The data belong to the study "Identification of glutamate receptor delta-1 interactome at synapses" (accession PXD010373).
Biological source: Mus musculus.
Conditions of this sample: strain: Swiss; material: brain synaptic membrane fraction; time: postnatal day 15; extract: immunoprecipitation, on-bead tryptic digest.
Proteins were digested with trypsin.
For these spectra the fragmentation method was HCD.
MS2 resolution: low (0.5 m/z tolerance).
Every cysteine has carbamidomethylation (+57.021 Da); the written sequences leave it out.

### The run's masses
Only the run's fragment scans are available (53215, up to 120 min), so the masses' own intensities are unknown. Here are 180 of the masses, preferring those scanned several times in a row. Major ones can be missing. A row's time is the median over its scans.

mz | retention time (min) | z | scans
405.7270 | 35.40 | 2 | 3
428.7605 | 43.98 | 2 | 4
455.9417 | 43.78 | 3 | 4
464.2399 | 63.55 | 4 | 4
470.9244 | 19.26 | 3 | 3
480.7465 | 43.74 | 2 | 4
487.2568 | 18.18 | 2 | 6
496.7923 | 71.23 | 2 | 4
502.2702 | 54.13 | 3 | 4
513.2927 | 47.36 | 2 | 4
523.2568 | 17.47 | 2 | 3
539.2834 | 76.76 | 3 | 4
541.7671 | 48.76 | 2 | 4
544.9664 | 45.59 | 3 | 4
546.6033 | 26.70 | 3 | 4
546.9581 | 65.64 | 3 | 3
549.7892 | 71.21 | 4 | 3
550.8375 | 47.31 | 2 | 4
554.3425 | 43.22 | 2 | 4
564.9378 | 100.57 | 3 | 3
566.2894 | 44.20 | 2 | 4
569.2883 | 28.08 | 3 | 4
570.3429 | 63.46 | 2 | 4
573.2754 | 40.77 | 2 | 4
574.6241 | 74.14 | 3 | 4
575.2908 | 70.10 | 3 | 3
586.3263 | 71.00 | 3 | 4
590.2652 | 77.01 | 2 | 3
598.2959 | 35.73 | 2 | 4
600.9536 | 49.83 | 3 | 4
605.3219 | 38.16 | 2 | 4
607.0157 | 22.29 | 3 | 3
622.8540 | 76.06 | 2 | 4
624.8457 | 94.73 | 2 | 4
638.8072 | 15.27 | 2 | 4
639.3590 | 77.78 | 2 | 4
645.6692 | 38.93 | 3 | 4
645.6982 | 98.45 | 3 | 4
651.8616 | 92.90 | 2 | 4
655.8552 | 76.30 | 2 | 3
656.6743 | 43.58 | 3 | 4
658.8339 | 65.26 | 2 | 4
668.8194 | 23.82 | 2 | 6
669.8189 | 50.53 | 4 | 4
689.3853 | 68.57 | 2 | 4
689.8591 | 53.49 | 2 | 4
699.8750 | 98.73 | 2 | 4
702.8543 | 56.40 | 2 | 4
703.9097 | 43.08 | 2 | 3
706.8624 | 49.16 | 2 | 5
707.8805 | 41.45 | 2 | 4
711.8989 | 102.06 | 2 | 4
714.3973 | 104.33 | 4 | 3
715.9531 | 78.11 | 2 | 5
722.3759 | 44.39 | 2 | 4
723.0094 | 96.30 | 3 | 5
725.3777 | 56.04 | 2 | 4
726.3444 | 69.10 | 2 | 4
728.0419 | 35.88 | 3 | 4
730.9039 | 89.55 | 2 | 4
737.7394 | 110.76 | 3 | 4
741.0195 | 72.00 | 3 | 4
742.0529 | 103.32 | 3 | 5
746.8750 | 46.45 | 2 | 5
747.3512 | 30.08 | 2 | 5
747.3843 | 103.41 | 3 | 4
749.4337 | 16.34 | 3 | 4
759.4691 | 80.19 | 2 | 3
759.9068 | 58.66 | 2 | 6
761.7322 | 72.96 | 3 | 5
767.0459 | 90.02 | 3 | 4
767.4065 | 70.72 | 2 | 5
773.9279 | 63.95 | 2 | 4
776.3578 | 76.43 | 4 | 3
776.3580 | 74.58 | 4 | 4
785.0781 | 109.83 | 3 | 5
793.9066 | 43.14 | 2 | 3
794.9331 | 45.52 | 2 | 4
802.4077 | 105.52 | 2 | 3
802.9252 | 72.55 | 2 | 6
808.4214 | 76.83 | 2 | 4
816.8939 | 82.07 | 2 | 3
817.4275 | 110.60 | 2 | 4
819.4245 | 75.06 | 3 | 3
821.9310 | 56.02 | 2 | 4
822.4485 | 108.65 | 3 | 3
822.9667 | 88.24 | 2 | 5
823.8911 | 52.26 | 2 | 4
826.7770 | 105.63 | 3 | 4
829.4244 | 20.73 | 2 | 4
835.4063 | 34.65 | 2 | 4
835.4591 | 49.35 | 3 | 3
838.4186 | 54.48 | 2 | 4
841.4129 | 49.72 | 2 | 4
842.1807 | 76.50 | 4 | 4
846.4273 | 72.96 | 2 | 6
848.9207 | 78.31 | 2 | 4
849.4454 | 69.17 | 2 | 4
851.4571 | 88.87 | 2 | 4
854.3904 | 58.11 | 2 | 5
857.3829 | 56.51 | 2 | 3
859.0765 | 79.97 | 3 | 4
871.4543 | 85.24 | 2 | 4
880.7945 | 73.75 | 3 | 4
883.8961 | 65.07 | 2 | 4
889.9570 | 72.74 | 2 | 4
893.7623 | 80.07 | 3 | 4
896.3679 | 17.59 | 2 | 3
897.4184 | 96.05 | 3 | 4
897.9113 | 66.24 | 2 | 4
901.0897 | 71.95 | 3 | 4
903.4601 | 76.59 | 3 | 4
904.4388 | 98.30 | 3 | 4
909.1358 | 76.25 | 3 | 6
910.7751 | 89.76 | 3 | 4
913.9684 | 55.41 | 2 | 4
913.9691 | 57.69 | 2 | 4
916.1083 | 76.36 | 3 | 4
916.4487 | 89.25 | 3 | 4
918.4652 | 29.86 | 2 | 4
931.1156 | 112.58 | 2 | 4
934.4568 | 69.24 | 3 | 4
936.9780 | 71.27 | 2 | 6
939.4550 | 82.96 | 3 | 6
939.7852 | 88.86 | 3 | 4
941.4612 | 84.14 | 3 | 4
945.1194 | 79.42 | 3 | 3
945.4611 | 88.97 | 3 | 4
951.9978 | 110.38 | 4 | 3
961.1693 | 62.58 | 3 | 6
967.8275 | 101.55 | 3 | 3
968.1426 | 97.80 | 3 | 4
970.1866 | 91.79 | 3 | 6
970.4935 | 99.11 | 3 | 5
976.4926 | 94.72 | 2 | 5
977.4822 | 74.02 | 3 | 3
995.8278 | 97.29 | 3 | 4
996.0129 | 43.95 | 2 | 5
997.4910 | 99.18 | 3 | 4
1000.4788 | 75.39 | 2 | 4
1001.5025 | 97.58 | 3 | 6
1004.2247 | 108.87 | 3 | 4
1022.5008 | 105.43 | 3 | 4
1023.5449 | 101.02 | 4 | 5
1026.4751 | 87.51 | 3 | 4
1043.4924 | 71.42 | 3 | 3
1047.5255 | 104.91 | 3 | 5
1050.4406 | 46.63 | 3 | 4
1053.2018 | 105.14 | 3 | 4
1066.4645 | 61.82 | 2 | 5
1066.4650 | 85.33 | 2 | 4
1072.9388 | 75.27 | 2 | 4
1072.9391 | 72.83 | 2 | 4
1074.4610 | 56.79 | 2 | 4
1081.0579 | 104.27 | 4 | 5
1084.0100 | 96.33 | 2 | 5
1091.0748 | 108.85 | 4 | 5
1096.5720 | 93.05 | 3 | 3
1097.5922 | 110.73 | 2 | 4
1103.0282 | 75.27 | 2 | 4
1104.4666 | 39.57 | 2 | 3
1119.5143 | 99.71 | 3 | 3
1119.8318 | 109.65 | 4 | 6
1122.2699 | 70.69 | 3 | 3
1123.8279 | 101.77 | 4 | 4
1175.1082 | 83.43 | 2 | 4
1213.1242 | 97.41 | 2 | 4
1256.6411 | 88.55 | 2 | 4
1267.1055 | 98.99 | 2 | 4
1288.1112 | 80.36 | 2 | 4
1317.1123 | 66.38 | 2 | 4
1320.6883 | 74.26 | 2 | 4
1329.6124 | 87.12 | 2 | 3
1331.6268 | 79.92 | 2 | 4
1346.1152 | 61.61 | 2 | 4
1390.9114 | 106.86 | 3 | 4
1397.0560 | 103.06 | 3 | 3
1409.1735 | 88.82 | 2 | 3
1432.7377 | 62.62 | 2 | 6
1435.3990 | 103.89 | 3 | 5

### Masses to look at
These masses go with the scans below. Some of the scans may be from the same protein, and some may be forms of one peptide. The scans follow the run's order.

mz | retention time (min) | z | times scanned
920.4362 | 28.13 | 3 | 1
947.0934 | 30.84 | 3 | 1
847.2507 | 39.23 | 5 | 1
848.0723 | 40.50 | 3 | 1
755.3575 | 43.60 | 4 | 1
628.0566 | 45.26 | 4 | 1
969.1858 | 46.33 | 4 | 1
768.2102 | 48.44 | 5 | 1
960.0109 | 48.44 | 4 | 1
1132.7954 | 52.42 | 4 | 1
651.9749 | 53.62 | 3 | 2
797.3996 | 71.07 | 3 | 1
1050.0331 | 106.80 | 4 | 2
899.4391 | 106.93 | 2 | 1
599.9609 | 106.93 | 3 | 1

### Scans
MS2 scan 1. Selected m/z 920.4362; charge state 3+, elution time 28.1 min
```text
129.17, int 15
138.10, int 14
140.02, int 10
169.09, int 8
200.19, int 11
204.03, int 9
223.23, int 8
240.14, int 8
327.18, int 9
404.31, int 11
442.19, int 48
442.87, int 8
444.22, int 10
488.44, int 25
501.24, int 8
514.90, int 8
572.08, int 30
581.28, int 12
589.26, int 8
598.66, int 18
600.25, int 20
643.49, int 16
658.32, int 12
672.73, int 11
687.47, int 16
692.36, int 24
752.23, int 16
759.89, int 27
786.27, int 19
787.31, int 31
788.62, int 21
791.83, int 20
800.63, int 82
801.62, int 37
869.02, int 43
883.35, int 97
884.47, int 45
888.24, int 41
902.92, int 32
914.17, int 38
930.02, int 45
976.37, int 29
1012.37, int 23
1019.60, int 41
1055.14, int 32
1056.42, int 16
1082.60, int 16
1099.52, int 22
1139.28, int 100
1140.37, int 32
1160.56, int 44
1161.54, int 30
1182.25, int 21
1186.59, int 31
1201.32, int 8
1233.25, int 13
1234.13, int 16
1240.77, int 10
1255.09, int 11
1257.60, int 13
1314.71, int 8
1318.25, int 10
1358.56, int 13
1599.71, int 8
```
What each peak is: {"404.31": "y3 +QEK", "600.25": "y5 +PV", "687.47": "y6 +S", "786.27": "y7 +V", "883.35": "y8 +P", "442.19": "y8^2", "1012.37": "y9 +E", "1099.52": "y10 +S", "1186.59": "y11 +S", "1257.60": "y12 +A", "1358.56": "y13 +T", "1599.71": "y16 +PGS", "800.63": "y16^2", "444.22": "b4", "572.08": "b6 +AG", "1160.56": "b12", "1314.71": "b14 +PG", "787.31": "b17^2 +STA", "1082.60": "y10-17", "692.36": "b15-18^2", "930.02": "b20-18^2", "752.23": "b16^2 or y15^2", "884.47": "y8 isotope", "1161.54": "b12 isotope"}
Peptide call: KDAEAGGSQSQTPGSTASSEPVSPVQEK, near certain, 99%
Source protein: Rho GTPase-activating protein 32 (Arhgap32, Q811P8)

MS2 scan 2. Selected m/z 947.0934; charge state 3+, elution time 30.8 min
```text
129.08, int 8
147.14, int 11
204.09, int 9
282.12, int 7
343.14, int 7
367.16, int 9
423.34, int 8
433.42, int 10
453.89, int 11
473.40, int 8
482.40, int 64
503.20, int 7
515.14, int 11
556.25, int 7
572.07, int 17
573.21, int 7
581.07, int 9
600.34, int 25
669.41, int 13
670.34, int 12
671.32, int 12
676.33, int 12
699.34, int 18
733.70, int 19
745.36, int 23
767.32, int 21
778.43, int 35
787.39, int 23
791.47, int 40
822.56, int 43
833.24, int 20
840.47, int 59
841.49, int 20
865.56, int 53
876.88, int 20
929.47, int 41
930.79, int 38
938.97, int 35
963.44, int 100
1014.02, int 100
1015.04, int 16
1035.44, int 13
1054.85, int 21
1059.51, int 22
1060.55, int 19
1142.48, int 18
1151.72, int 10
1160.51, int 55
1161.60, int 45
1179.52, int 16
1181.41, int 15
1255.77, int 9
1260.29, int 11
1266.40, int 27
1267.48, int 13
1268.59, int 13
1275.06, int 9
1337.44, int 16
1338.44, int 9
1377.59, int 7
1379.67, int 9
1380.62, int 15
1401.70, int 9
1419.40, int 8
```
Against scan 1, this peptide measures about 79.97 Da heavier. Recurring here: scan 1's b12, b17^2 and y5. Shifted by that mass, divided by the ion's charge: that scan's y6 to 767.32, y8 to 963.44, y8^2 to 482.40, y10 to 1179.52, y16^2 to 840.47.
What each peak is: {"147.14": "y1 +K", "503.20": "y4 +VQE", "600.34": "y5 +P", "767.32": "y6 +S[Phospho]", "963.44": "y8 +PV", "482.40": "y8^2", "1179.52": "y10 +SE", "840.47": "y16^2", "515.14": "b5", "1059.51": "b11", "1160.51": "b12 +T", "1401.70": "b15 +PGS", "787.39": "b17^2 +TA", "938.97": "b20^2 +SSE", "129.08": "y1-18", "433.42": "y8-98^2", "699.34": "b8-17", "1142.48": "b12-18", "778.43": "b17-18^2", "669.41": "y6-98 or y12^2", "865.56": "y8-98 or b19-18^2", "1161.60": "b12 isotope"}
Peptide call: KDAEAGGSQSQTPGSTASSEPVS[Phospho]PVQEK, near certain, 98%
Source protein: Rho GTPase-activating protein 32 (Arhgap32, Q811P8)

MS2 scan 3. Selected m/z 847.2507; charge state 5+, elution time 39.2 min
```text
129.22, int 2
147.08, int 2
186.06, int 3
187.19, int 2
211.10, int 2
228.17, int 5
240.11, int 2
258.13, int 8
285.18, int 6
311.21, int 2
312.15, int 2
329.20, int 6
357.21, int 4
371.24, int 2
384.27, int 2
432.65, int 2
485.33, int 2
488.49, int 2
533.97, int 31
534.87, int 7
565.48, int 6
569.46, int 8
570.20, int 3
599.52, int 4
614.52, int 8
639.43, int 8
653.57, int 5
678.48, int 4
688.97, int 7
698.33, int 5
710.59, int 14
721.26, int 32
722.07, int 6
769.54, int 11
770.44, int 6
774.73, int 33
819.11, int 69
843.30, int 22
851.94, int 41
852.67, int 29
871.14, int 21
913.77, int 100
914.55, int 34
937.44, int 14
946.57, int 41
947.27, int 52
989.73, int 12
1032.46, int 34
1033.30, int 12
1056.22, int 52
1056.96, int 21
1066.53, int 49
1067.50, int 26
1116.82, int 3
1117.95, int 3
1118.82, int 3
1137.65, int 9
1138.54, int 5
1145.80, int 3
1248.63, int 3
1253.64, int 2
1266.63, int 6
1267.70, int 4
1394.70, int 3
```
What each peak is: {"147.08": "y1 +K", "371.24": "y3 +SH", "186.06": "y3^2", "485.33": "y4 +N", "599.52": "y5 +N", "769.54": "y7 +GL", "1066.53": "y10 +PSI", "533.97": "y10^2", "1137.65": "y11 +A", "569.46": "y11^2", "1266.63": "y12 +E", "1394.70": "y13 +Q", "721.26": "b19^3", "819.11": "b22^3 +PPV", "851.94": "b23^3 +V", "871.14": "b24^3 +G", "913.77": "b25^3 +Q", "946.57": "b26^3 +V", "1032.46": "b28^3 +QE", "1056.22": "b29^3 +A", "129.22": "y1-18", "211.10": "a2", "770.44": "y7 isotope", "1067.50": "y10 isotope", "1138.54": "y11 isotope"}
Peptide call: THRTNRPLPPPPSQRPAEQPPVVGQVQEAPSIGLNNSHK with an M+1 precursor, very likely, 90%; alternatively THRTN[Deamidated]RPLPPPPSQRPAEQPPVVGQVQEAPSIGLNNSHK, long shot, 5%
The extra dalton could be deamidation or an isotope peak.
Source protein: Rho GTPase-activating protein 32 (Arhgap32, Q811P8)

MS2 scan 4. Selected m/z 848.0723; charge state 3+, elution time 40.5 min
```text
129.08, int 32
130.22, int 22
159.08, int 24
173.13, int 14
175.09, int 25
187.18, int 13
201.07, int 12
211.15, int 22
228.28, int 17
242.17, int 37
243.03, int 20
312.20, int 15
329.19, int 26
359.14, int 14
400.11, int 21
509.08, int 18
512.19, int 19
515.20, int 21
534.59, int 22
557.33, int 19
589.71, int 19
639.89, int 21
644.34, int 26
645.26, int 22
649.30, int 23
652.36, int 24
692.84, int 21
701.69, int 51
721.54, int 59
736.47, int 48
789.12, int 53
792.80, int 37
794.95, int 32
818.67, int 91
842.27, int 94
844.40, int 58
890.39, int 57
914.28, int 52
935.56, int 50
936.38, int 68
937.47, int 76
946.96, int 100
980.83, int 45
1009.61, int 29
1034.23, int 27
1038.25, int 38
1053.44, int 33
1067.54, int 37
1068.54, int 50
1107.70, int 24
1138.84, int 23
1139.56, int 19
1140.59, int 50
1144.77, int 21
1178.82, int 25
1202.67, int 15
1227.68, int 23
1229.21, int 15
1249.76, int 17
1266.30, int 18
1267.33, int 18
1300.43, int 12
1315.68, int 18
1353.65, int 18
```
What each peak is: {"175.09": "y1 +R", "789.12": "y7", "890.39": "y8 +T", "1053.44": "y9 +Y", "1140.59": "y10 +S", "1227.68": "y11 +S", "1038.25": "y19^2", "1178.82": "y22^2 +GSH", "187.18": "b2 +SV", "1202.67": "b12", "1315.68": "b13 +L", "701.69": "b14^2 +S", "652.36": "b7-18", "649.30": "b13-18^2", "736.47": "b15-18^2", "159.08": "a2", "842.27": "prec-18^3"}
Peptide call: SVGSHTTRDSSSLSSYTSGVLEER, very likely, 90%
Source protein: Cdc42 effector protein 4 (Cdc42ep4, Q9JM96)

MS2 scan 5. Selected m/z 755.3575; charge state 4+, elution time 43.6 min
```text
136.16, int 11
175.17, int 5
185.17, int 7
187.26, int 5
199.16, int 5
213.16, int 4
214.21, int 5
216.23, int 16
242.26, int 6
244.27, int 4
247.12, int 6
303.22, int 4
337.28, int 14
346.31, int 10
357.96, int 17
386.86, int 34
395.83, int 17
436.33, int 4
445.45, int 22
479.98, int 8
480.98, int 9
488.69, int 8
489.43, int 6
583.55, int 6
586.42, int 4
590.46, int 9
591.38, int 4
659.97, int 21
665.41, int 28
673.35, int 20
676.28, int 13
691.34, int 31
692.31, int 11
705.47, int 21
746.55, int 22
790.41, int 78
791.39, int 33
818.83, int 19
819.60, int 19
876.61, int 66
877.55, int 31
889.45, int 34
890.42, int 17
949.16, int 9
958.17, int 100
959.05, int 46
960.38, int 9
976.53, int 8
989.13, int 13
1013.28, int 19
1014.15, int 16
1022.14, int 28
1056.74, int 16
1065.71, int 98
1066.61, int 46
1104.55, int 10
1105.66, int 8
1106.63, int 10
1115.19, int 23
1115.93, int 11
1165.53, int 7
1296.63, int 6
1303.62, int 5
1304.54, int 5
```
What each peak is: {"175.17": "y1 +R", "303.22": "y2 +Q", "665.41": "y5 +PQH", "1165.53": "y9", "583.55": "y9^2", "705.47": "y11^2 +ED", "818.83": "y13^2 +NL", "876.61": "y14^2 +D", "958.17": "y15^2 +Y", "1022.14": "y16^2 +Q", "1065.71": "y17^2 +S", "1115.19": "y18^2 +V", "590.46": "b5", "691.34": "b6 +T", "346.31": "b6^2", "790.41": "b7 +V", "395.83": "b7^2", "889.45": "b8 +V", "445.45": "b8^2", "976.53": "b9 +S", "488.69": "b9^2", "1104.55": "b10 +Q", "1056.74": "y17-18^2", "673.35": "b6-18", "136.16": "immonium Y", "591.38": "b5 isotope", "692.31": "b6 isotope", "791.39": "b7 isotope", "890.42": "b8 isotope", "1105.66": "b10 isotope"}
Peptide call: RQSSMTVVSQYDNLEDYHSLPQHQR, near certain, 99%
Source protein: Rho GTPase-activating protein 32 (Arhgap32, Q811P8)

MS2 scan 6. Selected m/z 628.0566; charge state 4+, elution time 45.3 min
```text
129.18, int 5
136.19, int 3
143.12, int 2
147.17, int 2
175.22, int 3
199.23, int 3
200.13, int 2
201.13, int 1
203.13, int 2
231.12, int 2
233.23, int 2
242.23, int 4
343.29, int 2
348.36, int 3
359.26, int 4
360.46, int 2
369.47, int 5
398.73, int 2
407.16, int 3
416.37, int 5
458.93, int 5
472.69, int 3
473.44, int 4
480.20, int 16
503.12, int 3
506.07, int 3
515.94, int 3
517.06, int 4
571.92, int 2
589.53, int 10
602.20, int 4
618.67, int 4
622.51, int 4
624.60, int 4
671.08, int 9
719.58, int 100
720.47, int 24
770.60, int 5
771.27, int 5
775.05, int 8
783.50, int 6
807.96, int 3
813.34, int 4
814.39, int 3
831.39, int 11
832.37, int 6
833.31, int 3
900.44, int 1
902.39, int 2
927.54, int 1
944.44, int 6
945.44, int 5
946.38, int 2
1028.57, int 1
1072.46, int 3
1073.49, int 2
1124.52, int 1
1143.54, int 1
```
What each peak is: {"515.94": "y8^2", "589.53": "y9^2 +F", "671.08": "y10^2 +Y", "719.58": "y11^2 +P", "480.20": "y11^3", "783.50": "y12^2 +Q", "203.13": "b2 +SD", "503.12": "b4 +YH", "602.20": "b5 +V", "831.39": "b7 +TQ", "416.37": "b7^2", "944.44": "b8 +L", "472.69": "b8^2", "813.34": "b7-18", "136.19": "immonium Y", "832.37": "b7 isotope", "945.44": "b8 isotope"}
Peptide call: SDYHVTQLQPYFENGRVHYR, near certain, 99%
Source protein: Rho GTPase-activating protein 32 (Arhgap32, Q811P8)

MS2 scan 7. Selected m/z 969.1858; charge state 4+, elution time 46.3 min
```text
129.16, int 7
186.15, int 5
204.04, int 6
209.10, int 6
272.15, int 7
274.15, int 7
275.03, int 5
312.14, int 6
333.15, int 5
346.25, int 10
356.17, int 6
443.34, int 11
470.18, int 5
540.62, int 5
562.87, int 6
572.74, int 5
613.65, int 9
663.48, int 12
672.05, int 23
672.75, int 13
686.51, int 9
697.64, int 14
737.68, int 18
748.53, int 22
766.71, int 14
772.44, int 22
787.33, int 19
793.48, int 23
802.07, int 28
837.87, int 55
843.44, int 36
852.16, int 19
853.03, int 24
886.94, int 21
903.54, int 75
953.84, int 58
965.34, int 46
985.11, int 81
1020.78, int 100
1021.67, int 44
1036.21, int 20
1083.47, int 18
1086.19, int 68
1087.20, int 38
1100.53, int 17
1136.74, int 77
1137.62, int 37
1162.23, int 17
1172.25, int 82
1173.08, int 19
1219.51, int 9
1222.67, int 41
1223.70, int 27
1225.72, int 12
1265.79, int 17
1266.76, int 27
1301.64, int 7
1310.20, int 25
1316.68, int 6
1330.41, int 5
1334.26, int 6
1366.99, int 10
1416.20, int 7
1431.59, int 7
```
What each peak is: {"333.15": "y3 +ASR", "663.48": "y6 +NSE", "686.51": "y13^2", "772.44": "y15^2 +AT", "837.87": "y16^2 +M", "903.54": "y17^2 +M", "985.11": "y18^2 +Y", "1020.78": "y19^2 +A", "1086.19": "y20^2 +M", "1136.74": "y21^2 +T", "1172.25": "y22^2 +A", "1222.67": "y23^2 +T", "1366.99": "y26^2 +NSS", "1431.59": "y27^2 +E", "209.10": "b2 +AH", "346.25": "b3 +H", "443.34": "b4 +P", "787.33": "b8", "672.75": "b13^2", "766.71": "b15^2 +ST", "802.07": "b16^2 +A", "953.84": "b19^2 +TMA", "1100.53": "b21^2 +YM"}
Peptide call: AHHPLSGSPEENSSTATMAYMMATPARAEPSNSEASR, near certain, 99%
Source protein: Rho GTPase-activating protein 32 (Arhgap32, Q811P8)

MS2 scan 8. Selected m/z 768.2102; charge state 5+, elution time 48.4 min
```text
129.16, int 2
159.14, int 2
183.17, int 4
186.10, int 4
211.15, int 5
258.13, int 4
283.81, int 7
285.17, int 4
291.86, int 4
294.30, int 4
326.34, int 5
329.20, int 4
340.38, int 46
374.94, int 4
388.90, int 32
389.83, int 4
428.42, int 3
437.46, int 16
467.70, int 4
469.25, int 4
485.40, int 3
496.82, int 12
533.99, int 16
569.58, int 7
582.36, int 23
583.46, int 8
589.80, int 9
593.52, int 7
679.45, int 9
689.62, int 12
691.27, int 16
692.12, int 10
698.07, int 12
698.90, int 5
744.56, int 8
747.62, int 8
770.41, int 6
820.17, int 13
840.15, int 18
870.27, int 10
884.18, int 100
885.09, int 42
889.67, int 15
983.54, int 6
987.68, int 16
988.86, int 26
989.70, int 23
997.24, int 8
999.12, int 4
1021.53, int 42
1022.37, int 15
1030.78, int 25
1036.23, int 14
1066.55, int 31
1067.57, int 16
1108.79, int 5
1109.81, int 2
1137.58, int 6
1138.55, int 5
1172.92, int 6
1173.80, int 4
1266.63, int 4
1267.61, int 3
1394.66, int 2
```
What each peak is: {"186.10": "y3^2 +SHK", "1066.55": "y10", "533.99": "y10^2", "1137.58": "y11 +A", "569.58": "y11^2", "1266.63": "y12 +E", "1394.66": "y13 +Q", "698.07": "y13^2", "747.62": "y14^2 +V", "840.15": "y16^2 +GQ", "889.67": "y17^2 +V", "987.68": "y19^2 +PV", "1036.23": "y20^2 +P", "691.27": "y20^3", "988.86": "y28^3", "469.25": "b4", "582.36": "b5 +L", "291.86": "b5^2", "679.45": "b6 +P", "340.38": "b6^2", "388.90": "b7^2 +P", "437.46": "b8^2 +P", "593.52": "b11^2 +PSQ", "820.17": "b15^2", "884.18": "b16^2 +Q", "1030.78": "b19^2 +PPV", "1108.79": "b21^2 +VG", "1172.92": "b22^2 +Q", "129.16": "y1-18", "1021.53": "y29^3 or b19-18^2", "583.46": "b5 isotope", "1067.57": "y10 isotope", "1138.55": "y11 isotope", "1267.61": "y12 isotope"}
Peptide call: TNRPLPPPPSQRPAEQPPVVGQVQEAPSIGLNNSHK, near certain, 99%
Source protein: Rho GTPase-activating protein 32 (Arhgap32, Q811P8)

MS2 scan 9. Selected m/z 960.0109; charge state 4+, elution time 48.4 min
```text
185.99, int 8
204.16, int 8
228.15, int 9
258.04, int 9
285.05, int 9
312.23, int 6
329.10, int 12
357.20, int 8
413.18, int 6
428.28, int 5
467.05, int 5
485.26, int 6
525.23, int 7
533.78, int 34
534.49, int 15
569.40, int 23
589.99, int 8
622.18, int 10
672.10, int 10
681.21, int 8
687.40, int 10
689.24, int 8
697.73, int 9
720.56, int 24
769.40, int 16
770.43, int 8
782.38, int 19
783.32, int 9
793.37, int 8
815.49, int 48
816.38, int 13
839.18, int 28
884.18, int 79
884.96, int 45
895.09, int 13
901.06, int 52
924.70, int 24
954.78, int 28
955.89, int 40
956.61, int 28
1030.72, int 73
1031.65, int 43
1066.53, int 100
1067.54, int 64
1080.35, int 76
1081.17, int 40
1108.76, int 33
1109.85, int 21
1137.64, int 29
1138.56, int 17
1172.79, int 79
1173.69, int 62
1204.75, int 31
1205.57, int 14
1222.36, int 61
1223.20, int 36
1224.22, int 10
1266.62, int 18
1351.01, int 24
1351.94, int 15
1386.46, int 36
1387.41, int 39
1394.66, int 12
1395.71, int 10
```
Same neutral mass as scan 8, at another charge and at about the same time. Shared peaks include scan 8's b21^2, b22^2, y10, y10^2, y11, y11^2, y12 and y13.
What each peak is: {"485.26": "y4", "769.40": "y7 +GLN", "1066.53": "y10 +PSI", "533.78": "y10^2", "1137.64": "y11 +A", "569.40": "y11^2", "1266.62": "y12 +E", "1394.66": "y13 +Q", "956.61": "y27^3", "884.18": "b16^2", "1030.72": "b19^2 +PPV", "687.40": "b19^3", "1108.76": "b21^2 +VG", "1172.79": "b22^2 +Q", "782.38": "b22^3", "1222.36": "b23^2 +V", "815.49": "b23^3", "1351.01": "b25^2 +QE", "901.06": "b25^3", "1386.46": "b26^2 +A", "924.70": "b26^3", "467.05": "y4-18", "428.28": "b8-18^2", "1080.35": "b20^2 or b31^3", "955.89": "prec-18^4", "770.43": "y7 isotope", "1067.54": "y10 isotope", "1138.56": "y11 isotope", "1395.71": "y13 isotope"}
Peptide call: TNRPLPPPPSQRPAEQPPVVGQVQEAPSIGLNNSHK, very likely, 90%
Source protein: Rho GTPase-activating protein 32 (Arhgap32, Q811P8)

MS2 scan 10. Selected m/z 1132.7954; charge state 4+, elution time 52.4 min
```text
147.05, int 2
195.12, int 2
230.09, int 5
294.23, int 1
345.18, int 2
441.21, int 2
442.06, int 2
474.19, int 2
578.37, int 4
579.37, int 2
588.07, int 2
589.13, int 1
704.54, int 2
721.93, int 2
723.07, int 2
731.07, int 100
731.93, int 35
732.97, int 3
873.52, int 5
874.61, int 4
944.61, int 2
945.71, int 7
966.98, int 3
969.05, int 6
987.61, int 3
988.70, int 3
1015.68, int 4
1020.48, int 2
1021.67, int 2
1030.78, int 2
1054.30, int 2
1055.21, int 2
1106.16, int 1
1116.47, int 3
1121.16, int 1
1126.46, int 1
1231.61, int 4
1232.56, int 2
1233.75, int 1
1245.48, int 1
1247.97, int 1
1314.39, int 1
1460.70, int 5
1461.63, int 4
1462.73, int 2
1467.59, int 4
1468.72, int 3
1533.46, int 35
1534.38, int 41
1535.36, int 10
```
What each peak is: {"969.05": "y17^2", "1460.70": "b26^2", "731.07": "y13^2 or b13^2", "1534.38": "y27^2 or b27^2"}
Peptide call: YQGTILSIDDNLQRTCTGTININIQSFGNDDRTNTEPNTK, very likely, 90%
Source protein: Desmoglein-1 (DSG1, Q02413, Homo sapiens), a common contaminant

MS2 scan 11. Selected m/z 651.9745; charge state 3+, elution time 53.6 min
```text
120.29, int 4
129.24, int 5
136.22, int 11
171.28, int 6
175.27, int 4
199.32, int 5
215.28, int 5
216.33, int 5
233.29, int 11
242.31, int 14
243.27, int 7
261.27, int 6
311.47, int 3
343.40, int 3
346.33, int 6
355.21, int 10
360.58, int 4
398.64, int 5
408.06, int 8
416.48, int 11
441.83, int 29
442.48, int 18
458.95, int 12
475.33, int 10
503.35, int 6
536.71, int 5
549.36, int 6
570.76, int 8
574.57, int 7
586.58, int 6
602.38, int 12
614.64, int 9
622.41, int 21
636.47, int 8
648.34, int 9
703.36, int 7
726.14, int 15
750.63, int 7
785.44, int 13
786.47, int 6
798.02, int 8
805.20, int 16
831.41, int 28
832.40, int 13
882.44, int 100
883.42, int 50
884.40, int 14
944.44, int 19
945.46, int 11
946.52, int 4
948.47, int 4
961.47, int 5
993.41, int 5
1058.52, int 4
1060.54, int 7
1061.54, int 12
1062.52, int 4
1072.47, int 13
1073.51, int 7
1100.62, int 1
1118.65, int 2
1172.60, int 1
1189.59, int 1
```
Against scan 6, the neutral mass is about 555.30 Da lighter. Recurring here: scan 6's b4, b5, b7, b7^2 and b8. Moved by the same mass, divided by the ion's charge: scan 6's y11^2 to 441.83 (y7^2 here).
What each peak is: {"346.33": "y3 +NGR", "475.33": "y4 +E", "622.41": "y5 +F", "785.44": "y6 +Y", "882.44": "y7 +P", "441.83": "y7^2", "503.35": "b4", "602.38": "b5 +V", "703.36": "b6 +T", "831.41": "b7 +Q", "416.48": "b7^2", "944.44": "b8 +L", "1072.47": "b9 +Q", "805.20": "b13^2", "120.29": "immonium F", "136.22": "immonium Y", "786.47": "y6 isotope", "832.40": "b7 isotope", "883.42": "y7 isotope", "945.46": "b8 isotope", "1073.51": "b9 isotope"}
Peptide call: SDYHVTQLQPYFENGR, near certain, 99%
Source protein: Rho GTPase-activating protein 32 (Arhgap32, Q811P8)

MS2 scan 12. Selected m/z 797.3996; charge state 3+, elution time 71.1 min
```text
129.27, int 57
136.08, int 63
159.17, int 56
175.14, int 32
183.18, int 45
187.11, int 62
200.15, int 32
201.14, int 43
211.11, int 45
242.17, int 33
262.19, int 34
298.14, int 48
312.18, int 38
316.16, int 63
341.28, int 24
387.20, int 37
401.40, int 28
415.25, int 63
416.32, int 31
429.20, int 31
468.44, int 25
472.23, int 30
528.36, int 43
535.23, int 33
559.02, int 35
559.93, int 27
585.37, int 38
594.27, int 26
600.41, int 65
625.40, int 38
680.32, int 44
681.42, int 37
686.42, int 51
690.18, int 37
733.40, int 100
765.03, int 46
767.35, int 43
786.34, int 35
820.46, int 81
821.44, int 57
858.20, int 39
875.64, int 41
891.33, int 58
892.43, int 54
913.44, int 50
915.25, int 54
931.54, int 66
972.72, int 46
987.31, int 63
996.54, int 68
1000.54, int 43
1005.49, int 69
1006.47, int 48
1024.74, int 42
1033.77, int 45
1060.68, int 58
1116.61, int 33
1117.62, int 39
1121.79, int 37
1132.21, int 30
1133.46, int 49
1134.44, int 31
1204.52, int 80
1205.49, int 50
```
What each peak is: {"262.19": "y2 +DK", "535.23": "y4 +SW", "733.40": "y6 +PT", "820.46": "y7 +S", "891.33": "y8 +A", "1005.49": "y9 +N", "1133.46": "y10 +Q", "1204.52": "y11 +A", "187.11": "b2 +VS", "316.16": "b3 +E", "415.25": "b4 +V", "528.36": "b5 +I", "585.37": "b6 +G", "686.42": "b7 +T", "1006.47": "y9 isotope", "1134.44": "y10 isotope", "1205.49": "y11 isotope"}
Peptide call: VSEVIGTVSNTVAQNASPTSWDK, near certain, 99%
Source protein: Rho GTPase-activating protein 32 (Arhgap32, Q811P8)

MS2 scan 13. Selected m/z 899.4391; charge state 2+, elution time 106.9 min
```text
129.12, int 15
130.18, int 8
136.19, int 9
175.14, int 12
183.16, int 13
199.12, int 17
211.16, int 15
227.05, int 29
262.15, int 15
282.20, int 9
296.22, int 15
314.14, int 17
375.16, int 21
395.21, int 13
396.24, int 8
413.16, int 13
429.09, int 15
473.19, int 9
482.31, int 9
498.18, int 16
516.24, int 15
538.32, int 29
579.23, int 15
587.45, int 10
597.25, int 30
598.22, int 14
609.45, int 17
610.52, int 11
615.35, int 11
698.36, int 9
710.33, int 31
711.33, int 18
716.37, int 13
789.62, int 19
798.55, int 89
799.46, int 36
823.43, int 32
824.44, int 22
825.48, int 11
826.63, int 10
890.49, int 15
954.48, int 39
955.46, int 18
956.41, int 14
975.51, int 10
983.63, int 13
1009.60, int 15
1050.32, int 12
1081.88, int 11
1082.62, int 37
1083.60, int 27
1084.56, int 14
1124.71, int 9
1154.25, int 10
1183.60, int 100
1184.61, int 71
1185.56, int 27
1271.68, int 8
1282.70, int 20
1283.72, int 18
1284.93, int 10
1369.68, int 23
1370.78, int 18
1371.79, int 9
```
What each peak is: {"175.14": "y1 +R", "262.15": "y2 +S", "375.16": "y3 +L", "538.32": "y4 +Y", "609.45": "y5 +A", "710.33": "y6 +T", "823.43": "y7 +L", "954.48": "y8 +M", "1082.62": "y9 +Q", "1183.60": "y10 +T", "1282.70": "y11 +V", "1369.68": "y12 +S", "798.55": "y14^2 +PE", "429.09": "b4", "516.24": "b5 +S", "615.35": "b6 +V", "716.37": "b7 +T", "975.51": "b9 +QM", "498.18": "b5-18", "597.25": "b6-18", "698.36": "b7-18", "890.49": "prec-18^2", "136.19": "immonium Y", "598.22": "b6-18 isotope", "711.33": "y6 isotope", "824.44": "y7 isotope", "955.46": "y8 isotope", "1083.60": "y9 isotope", "1184.61": "y10 isotope", "1283.72": "y11 isotope", "1370.78": "y12 isotope"}
Peptide call: DSPESVTQMLTAYLSR, near certain, 99%
Source protein: Rho GTPase-activating protein 32 (Arhgap32, Q811P8)

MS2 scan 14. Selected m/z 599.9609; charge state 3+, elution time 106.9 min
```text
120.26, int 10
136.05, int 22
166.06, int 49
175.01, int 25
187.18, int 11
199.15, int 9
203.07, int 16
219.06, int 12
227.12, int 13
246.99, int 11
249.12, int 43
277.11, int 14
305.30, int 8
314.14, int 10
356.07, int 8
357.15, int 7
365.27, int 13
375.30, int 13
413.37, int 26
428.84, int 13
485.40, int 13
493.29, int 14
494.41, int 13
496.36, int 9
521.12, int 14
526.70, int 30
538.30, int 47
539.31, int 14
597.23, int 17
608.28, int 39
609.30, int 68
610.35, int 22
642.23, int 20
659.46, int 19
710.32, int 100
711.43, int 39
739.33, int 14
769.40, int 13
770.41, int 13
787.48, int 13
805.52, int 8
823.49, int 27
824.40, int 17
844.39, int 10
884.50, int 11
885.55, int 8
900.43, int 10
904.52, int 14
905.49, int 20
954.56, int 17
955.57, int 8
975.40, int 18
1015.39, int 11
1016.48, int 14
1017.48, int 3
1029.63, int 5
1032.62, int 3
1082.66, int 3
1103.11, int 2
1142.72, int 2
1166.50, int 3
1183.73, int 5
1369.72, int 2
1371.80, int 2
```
The same neutral mass as scan 13, in a different charge state and at about the same time. The peaks in common include scan 13's y4, y5, y6, y7, y8, y9, y10 and y12.
What each peak is: {"375.30": "y3 +LSR", "538.30": "y4 +Y", "609.30": "y5 +A", "305.30": "y5^2", "710.32": "y6 +T", "823.49": "y7 +L", "954.56": "y8 +M", "1082.66": "y9 +Q", "1183.73": "y10 +T", "642.23": "y11^2 +V", "1369.72": "y12 +S", "203.07": "b2 +DS", "844.39": "b8", "975.40": "b9 +M", "805.52": "y7-18", "1166.50": "y10-17", "597.23": "b6-18", "175.01": "y1 or a2", "136.05": "immonium Y", "539.31": "y4 isotope", "610.35": "y5 isotope", "711.43": "y6 isotope", "824.40": "y7 isotope", "955.57": "y8 isotope"}
Peptide call: DSPESVTQMLTAYLSR, near certain, 99%
Source protein: Rho GTPase-activating protein 32 (Arhgap32, Q811P8)

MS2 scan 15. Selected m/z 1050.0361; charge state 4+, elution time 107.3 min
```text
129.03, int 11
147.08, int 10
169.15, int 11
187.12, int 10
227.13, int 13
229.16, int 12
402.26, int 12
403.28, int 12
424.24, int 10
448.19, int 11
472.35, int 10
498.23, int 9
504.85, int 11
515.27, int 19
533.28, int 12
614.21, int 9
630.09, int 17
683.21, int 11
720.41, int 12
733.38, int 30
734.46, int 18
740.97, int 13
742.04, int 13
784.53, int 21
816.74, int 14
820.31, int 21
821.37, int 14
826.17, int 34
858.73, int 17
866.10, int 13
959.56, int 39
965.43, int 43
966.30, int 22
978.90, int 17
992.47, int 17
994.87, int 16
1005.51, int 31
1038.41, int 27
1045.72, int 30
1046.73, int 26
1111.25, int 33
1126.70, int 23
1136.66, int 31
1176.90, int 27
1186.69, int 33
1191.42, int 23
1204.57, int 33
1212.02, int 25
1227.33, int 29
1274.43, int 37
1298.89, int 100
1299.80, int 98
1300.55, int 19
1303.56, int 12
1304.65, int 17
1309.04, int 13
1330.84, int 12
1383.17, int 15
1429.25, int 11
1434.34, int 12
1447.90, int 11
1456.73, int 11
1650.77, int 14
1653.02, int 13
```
What each peak is: {"147.08": "y1 +K", "448.19": "y3 +WD", "733.38": "y6 +PTS", "820.31": "y7 +S", "1005.51": "y9 +NA", "1204.57": "y11 +AQ", "1303.56": "y12 +V", "1227.33": "y35^3", "1309.04": "y37^3 +MN", "472.35": "b9^2", "1456.73": "b14", "1650.77": "b16 +PP", "826.17": "b16^2", "1111.25": "b21^2", "129.03": "y1-18", "1330.84": "b26-18^2", "1038.41": "y20^2 or b10-18", "734.46": "y6 isotope", "821.37": "y7 isotope"}
Peptide call: SPSMNISEPISVTLPPRVSEVIGTVSNTVAQNASPTSWDK with an M+1 precursor, very likely, 85%
Source protein: Rho GTPase-activating protein 32 (Arhgap32, Q811P8)

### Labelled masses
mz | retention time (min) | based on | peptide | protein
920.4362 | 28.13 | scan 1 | KDAEAGGSQSQTPGSTASSEPVSPVQEK | Arhgap32
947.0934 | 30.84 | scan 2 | KDAEAGGSQSQTPGSTASSEPVS[Phospho]PVQEK | Arhgap32
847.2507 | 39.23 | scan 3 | THRTNRPLPPPPSQRPAEQPPVVGQVQEAPSIGLNNSHK with an M+1 precursor | Arhgap32
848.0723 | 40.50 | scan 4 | SVGSHTTRDSSSLSSYTSGVLEER | Cdc42ep4
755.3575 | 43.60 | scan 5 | RQSSMTVVSQYDNLEDYHSLPQHQR | Arhgap32
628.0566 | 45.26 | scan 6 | SDYHVTQLQPYFENGRVHYR | Arhgap32
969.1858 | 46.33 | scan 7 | AHHPLSGSPEENSSTATMAYMMATPARAEPSNSEASR | Arhgap32
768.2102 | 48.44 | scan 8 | TNRPLPPPPSQRPAEQPPVVGQVQEAPSIGLNNSHK | Arhgap32
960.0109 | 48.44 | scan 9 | TNRPLPPPPSQRPAEQPPVVGQVQEAPSIGLNNSHK | Arhgap32
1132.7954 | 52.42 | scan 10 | YQGTILSIDDNLQRTCTGTININIQSFGNDDRTNTEPNTK | DSG1 of Homo sapiens, a contaminant
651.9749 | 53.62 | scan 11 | SDYHVTQLQPYFENGR | Arhgap32
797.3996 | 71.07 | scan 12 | VSEVIGTVSNTVAQNASPTSWDK | Arhgap32
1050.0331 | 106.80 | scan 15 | SPSMNISEPISVTLPPRVSEVIGTVSNTVAQNASPTSWDK with an M+1 precursor | Arhgap32
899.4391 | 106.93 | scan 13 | DSPESVTQMLTAYLSR | Arhgap32
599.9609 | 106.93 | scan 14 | DSPESVTQMLTAYLSR | Arhgap32

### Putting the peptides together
- Scans 1, 2, 3, 5, 6, 7, 8, 9, 11, 12, 13, 14 and 15: 10 peptides of Rho GTPase-activating protein 32 (Arhgap32, Q811P8). These scans cover residues 206-221, 834-861, 902-941, 1248-1284, 1303-1341, 1633-1652 and 2015-2039 of its 2089 residues.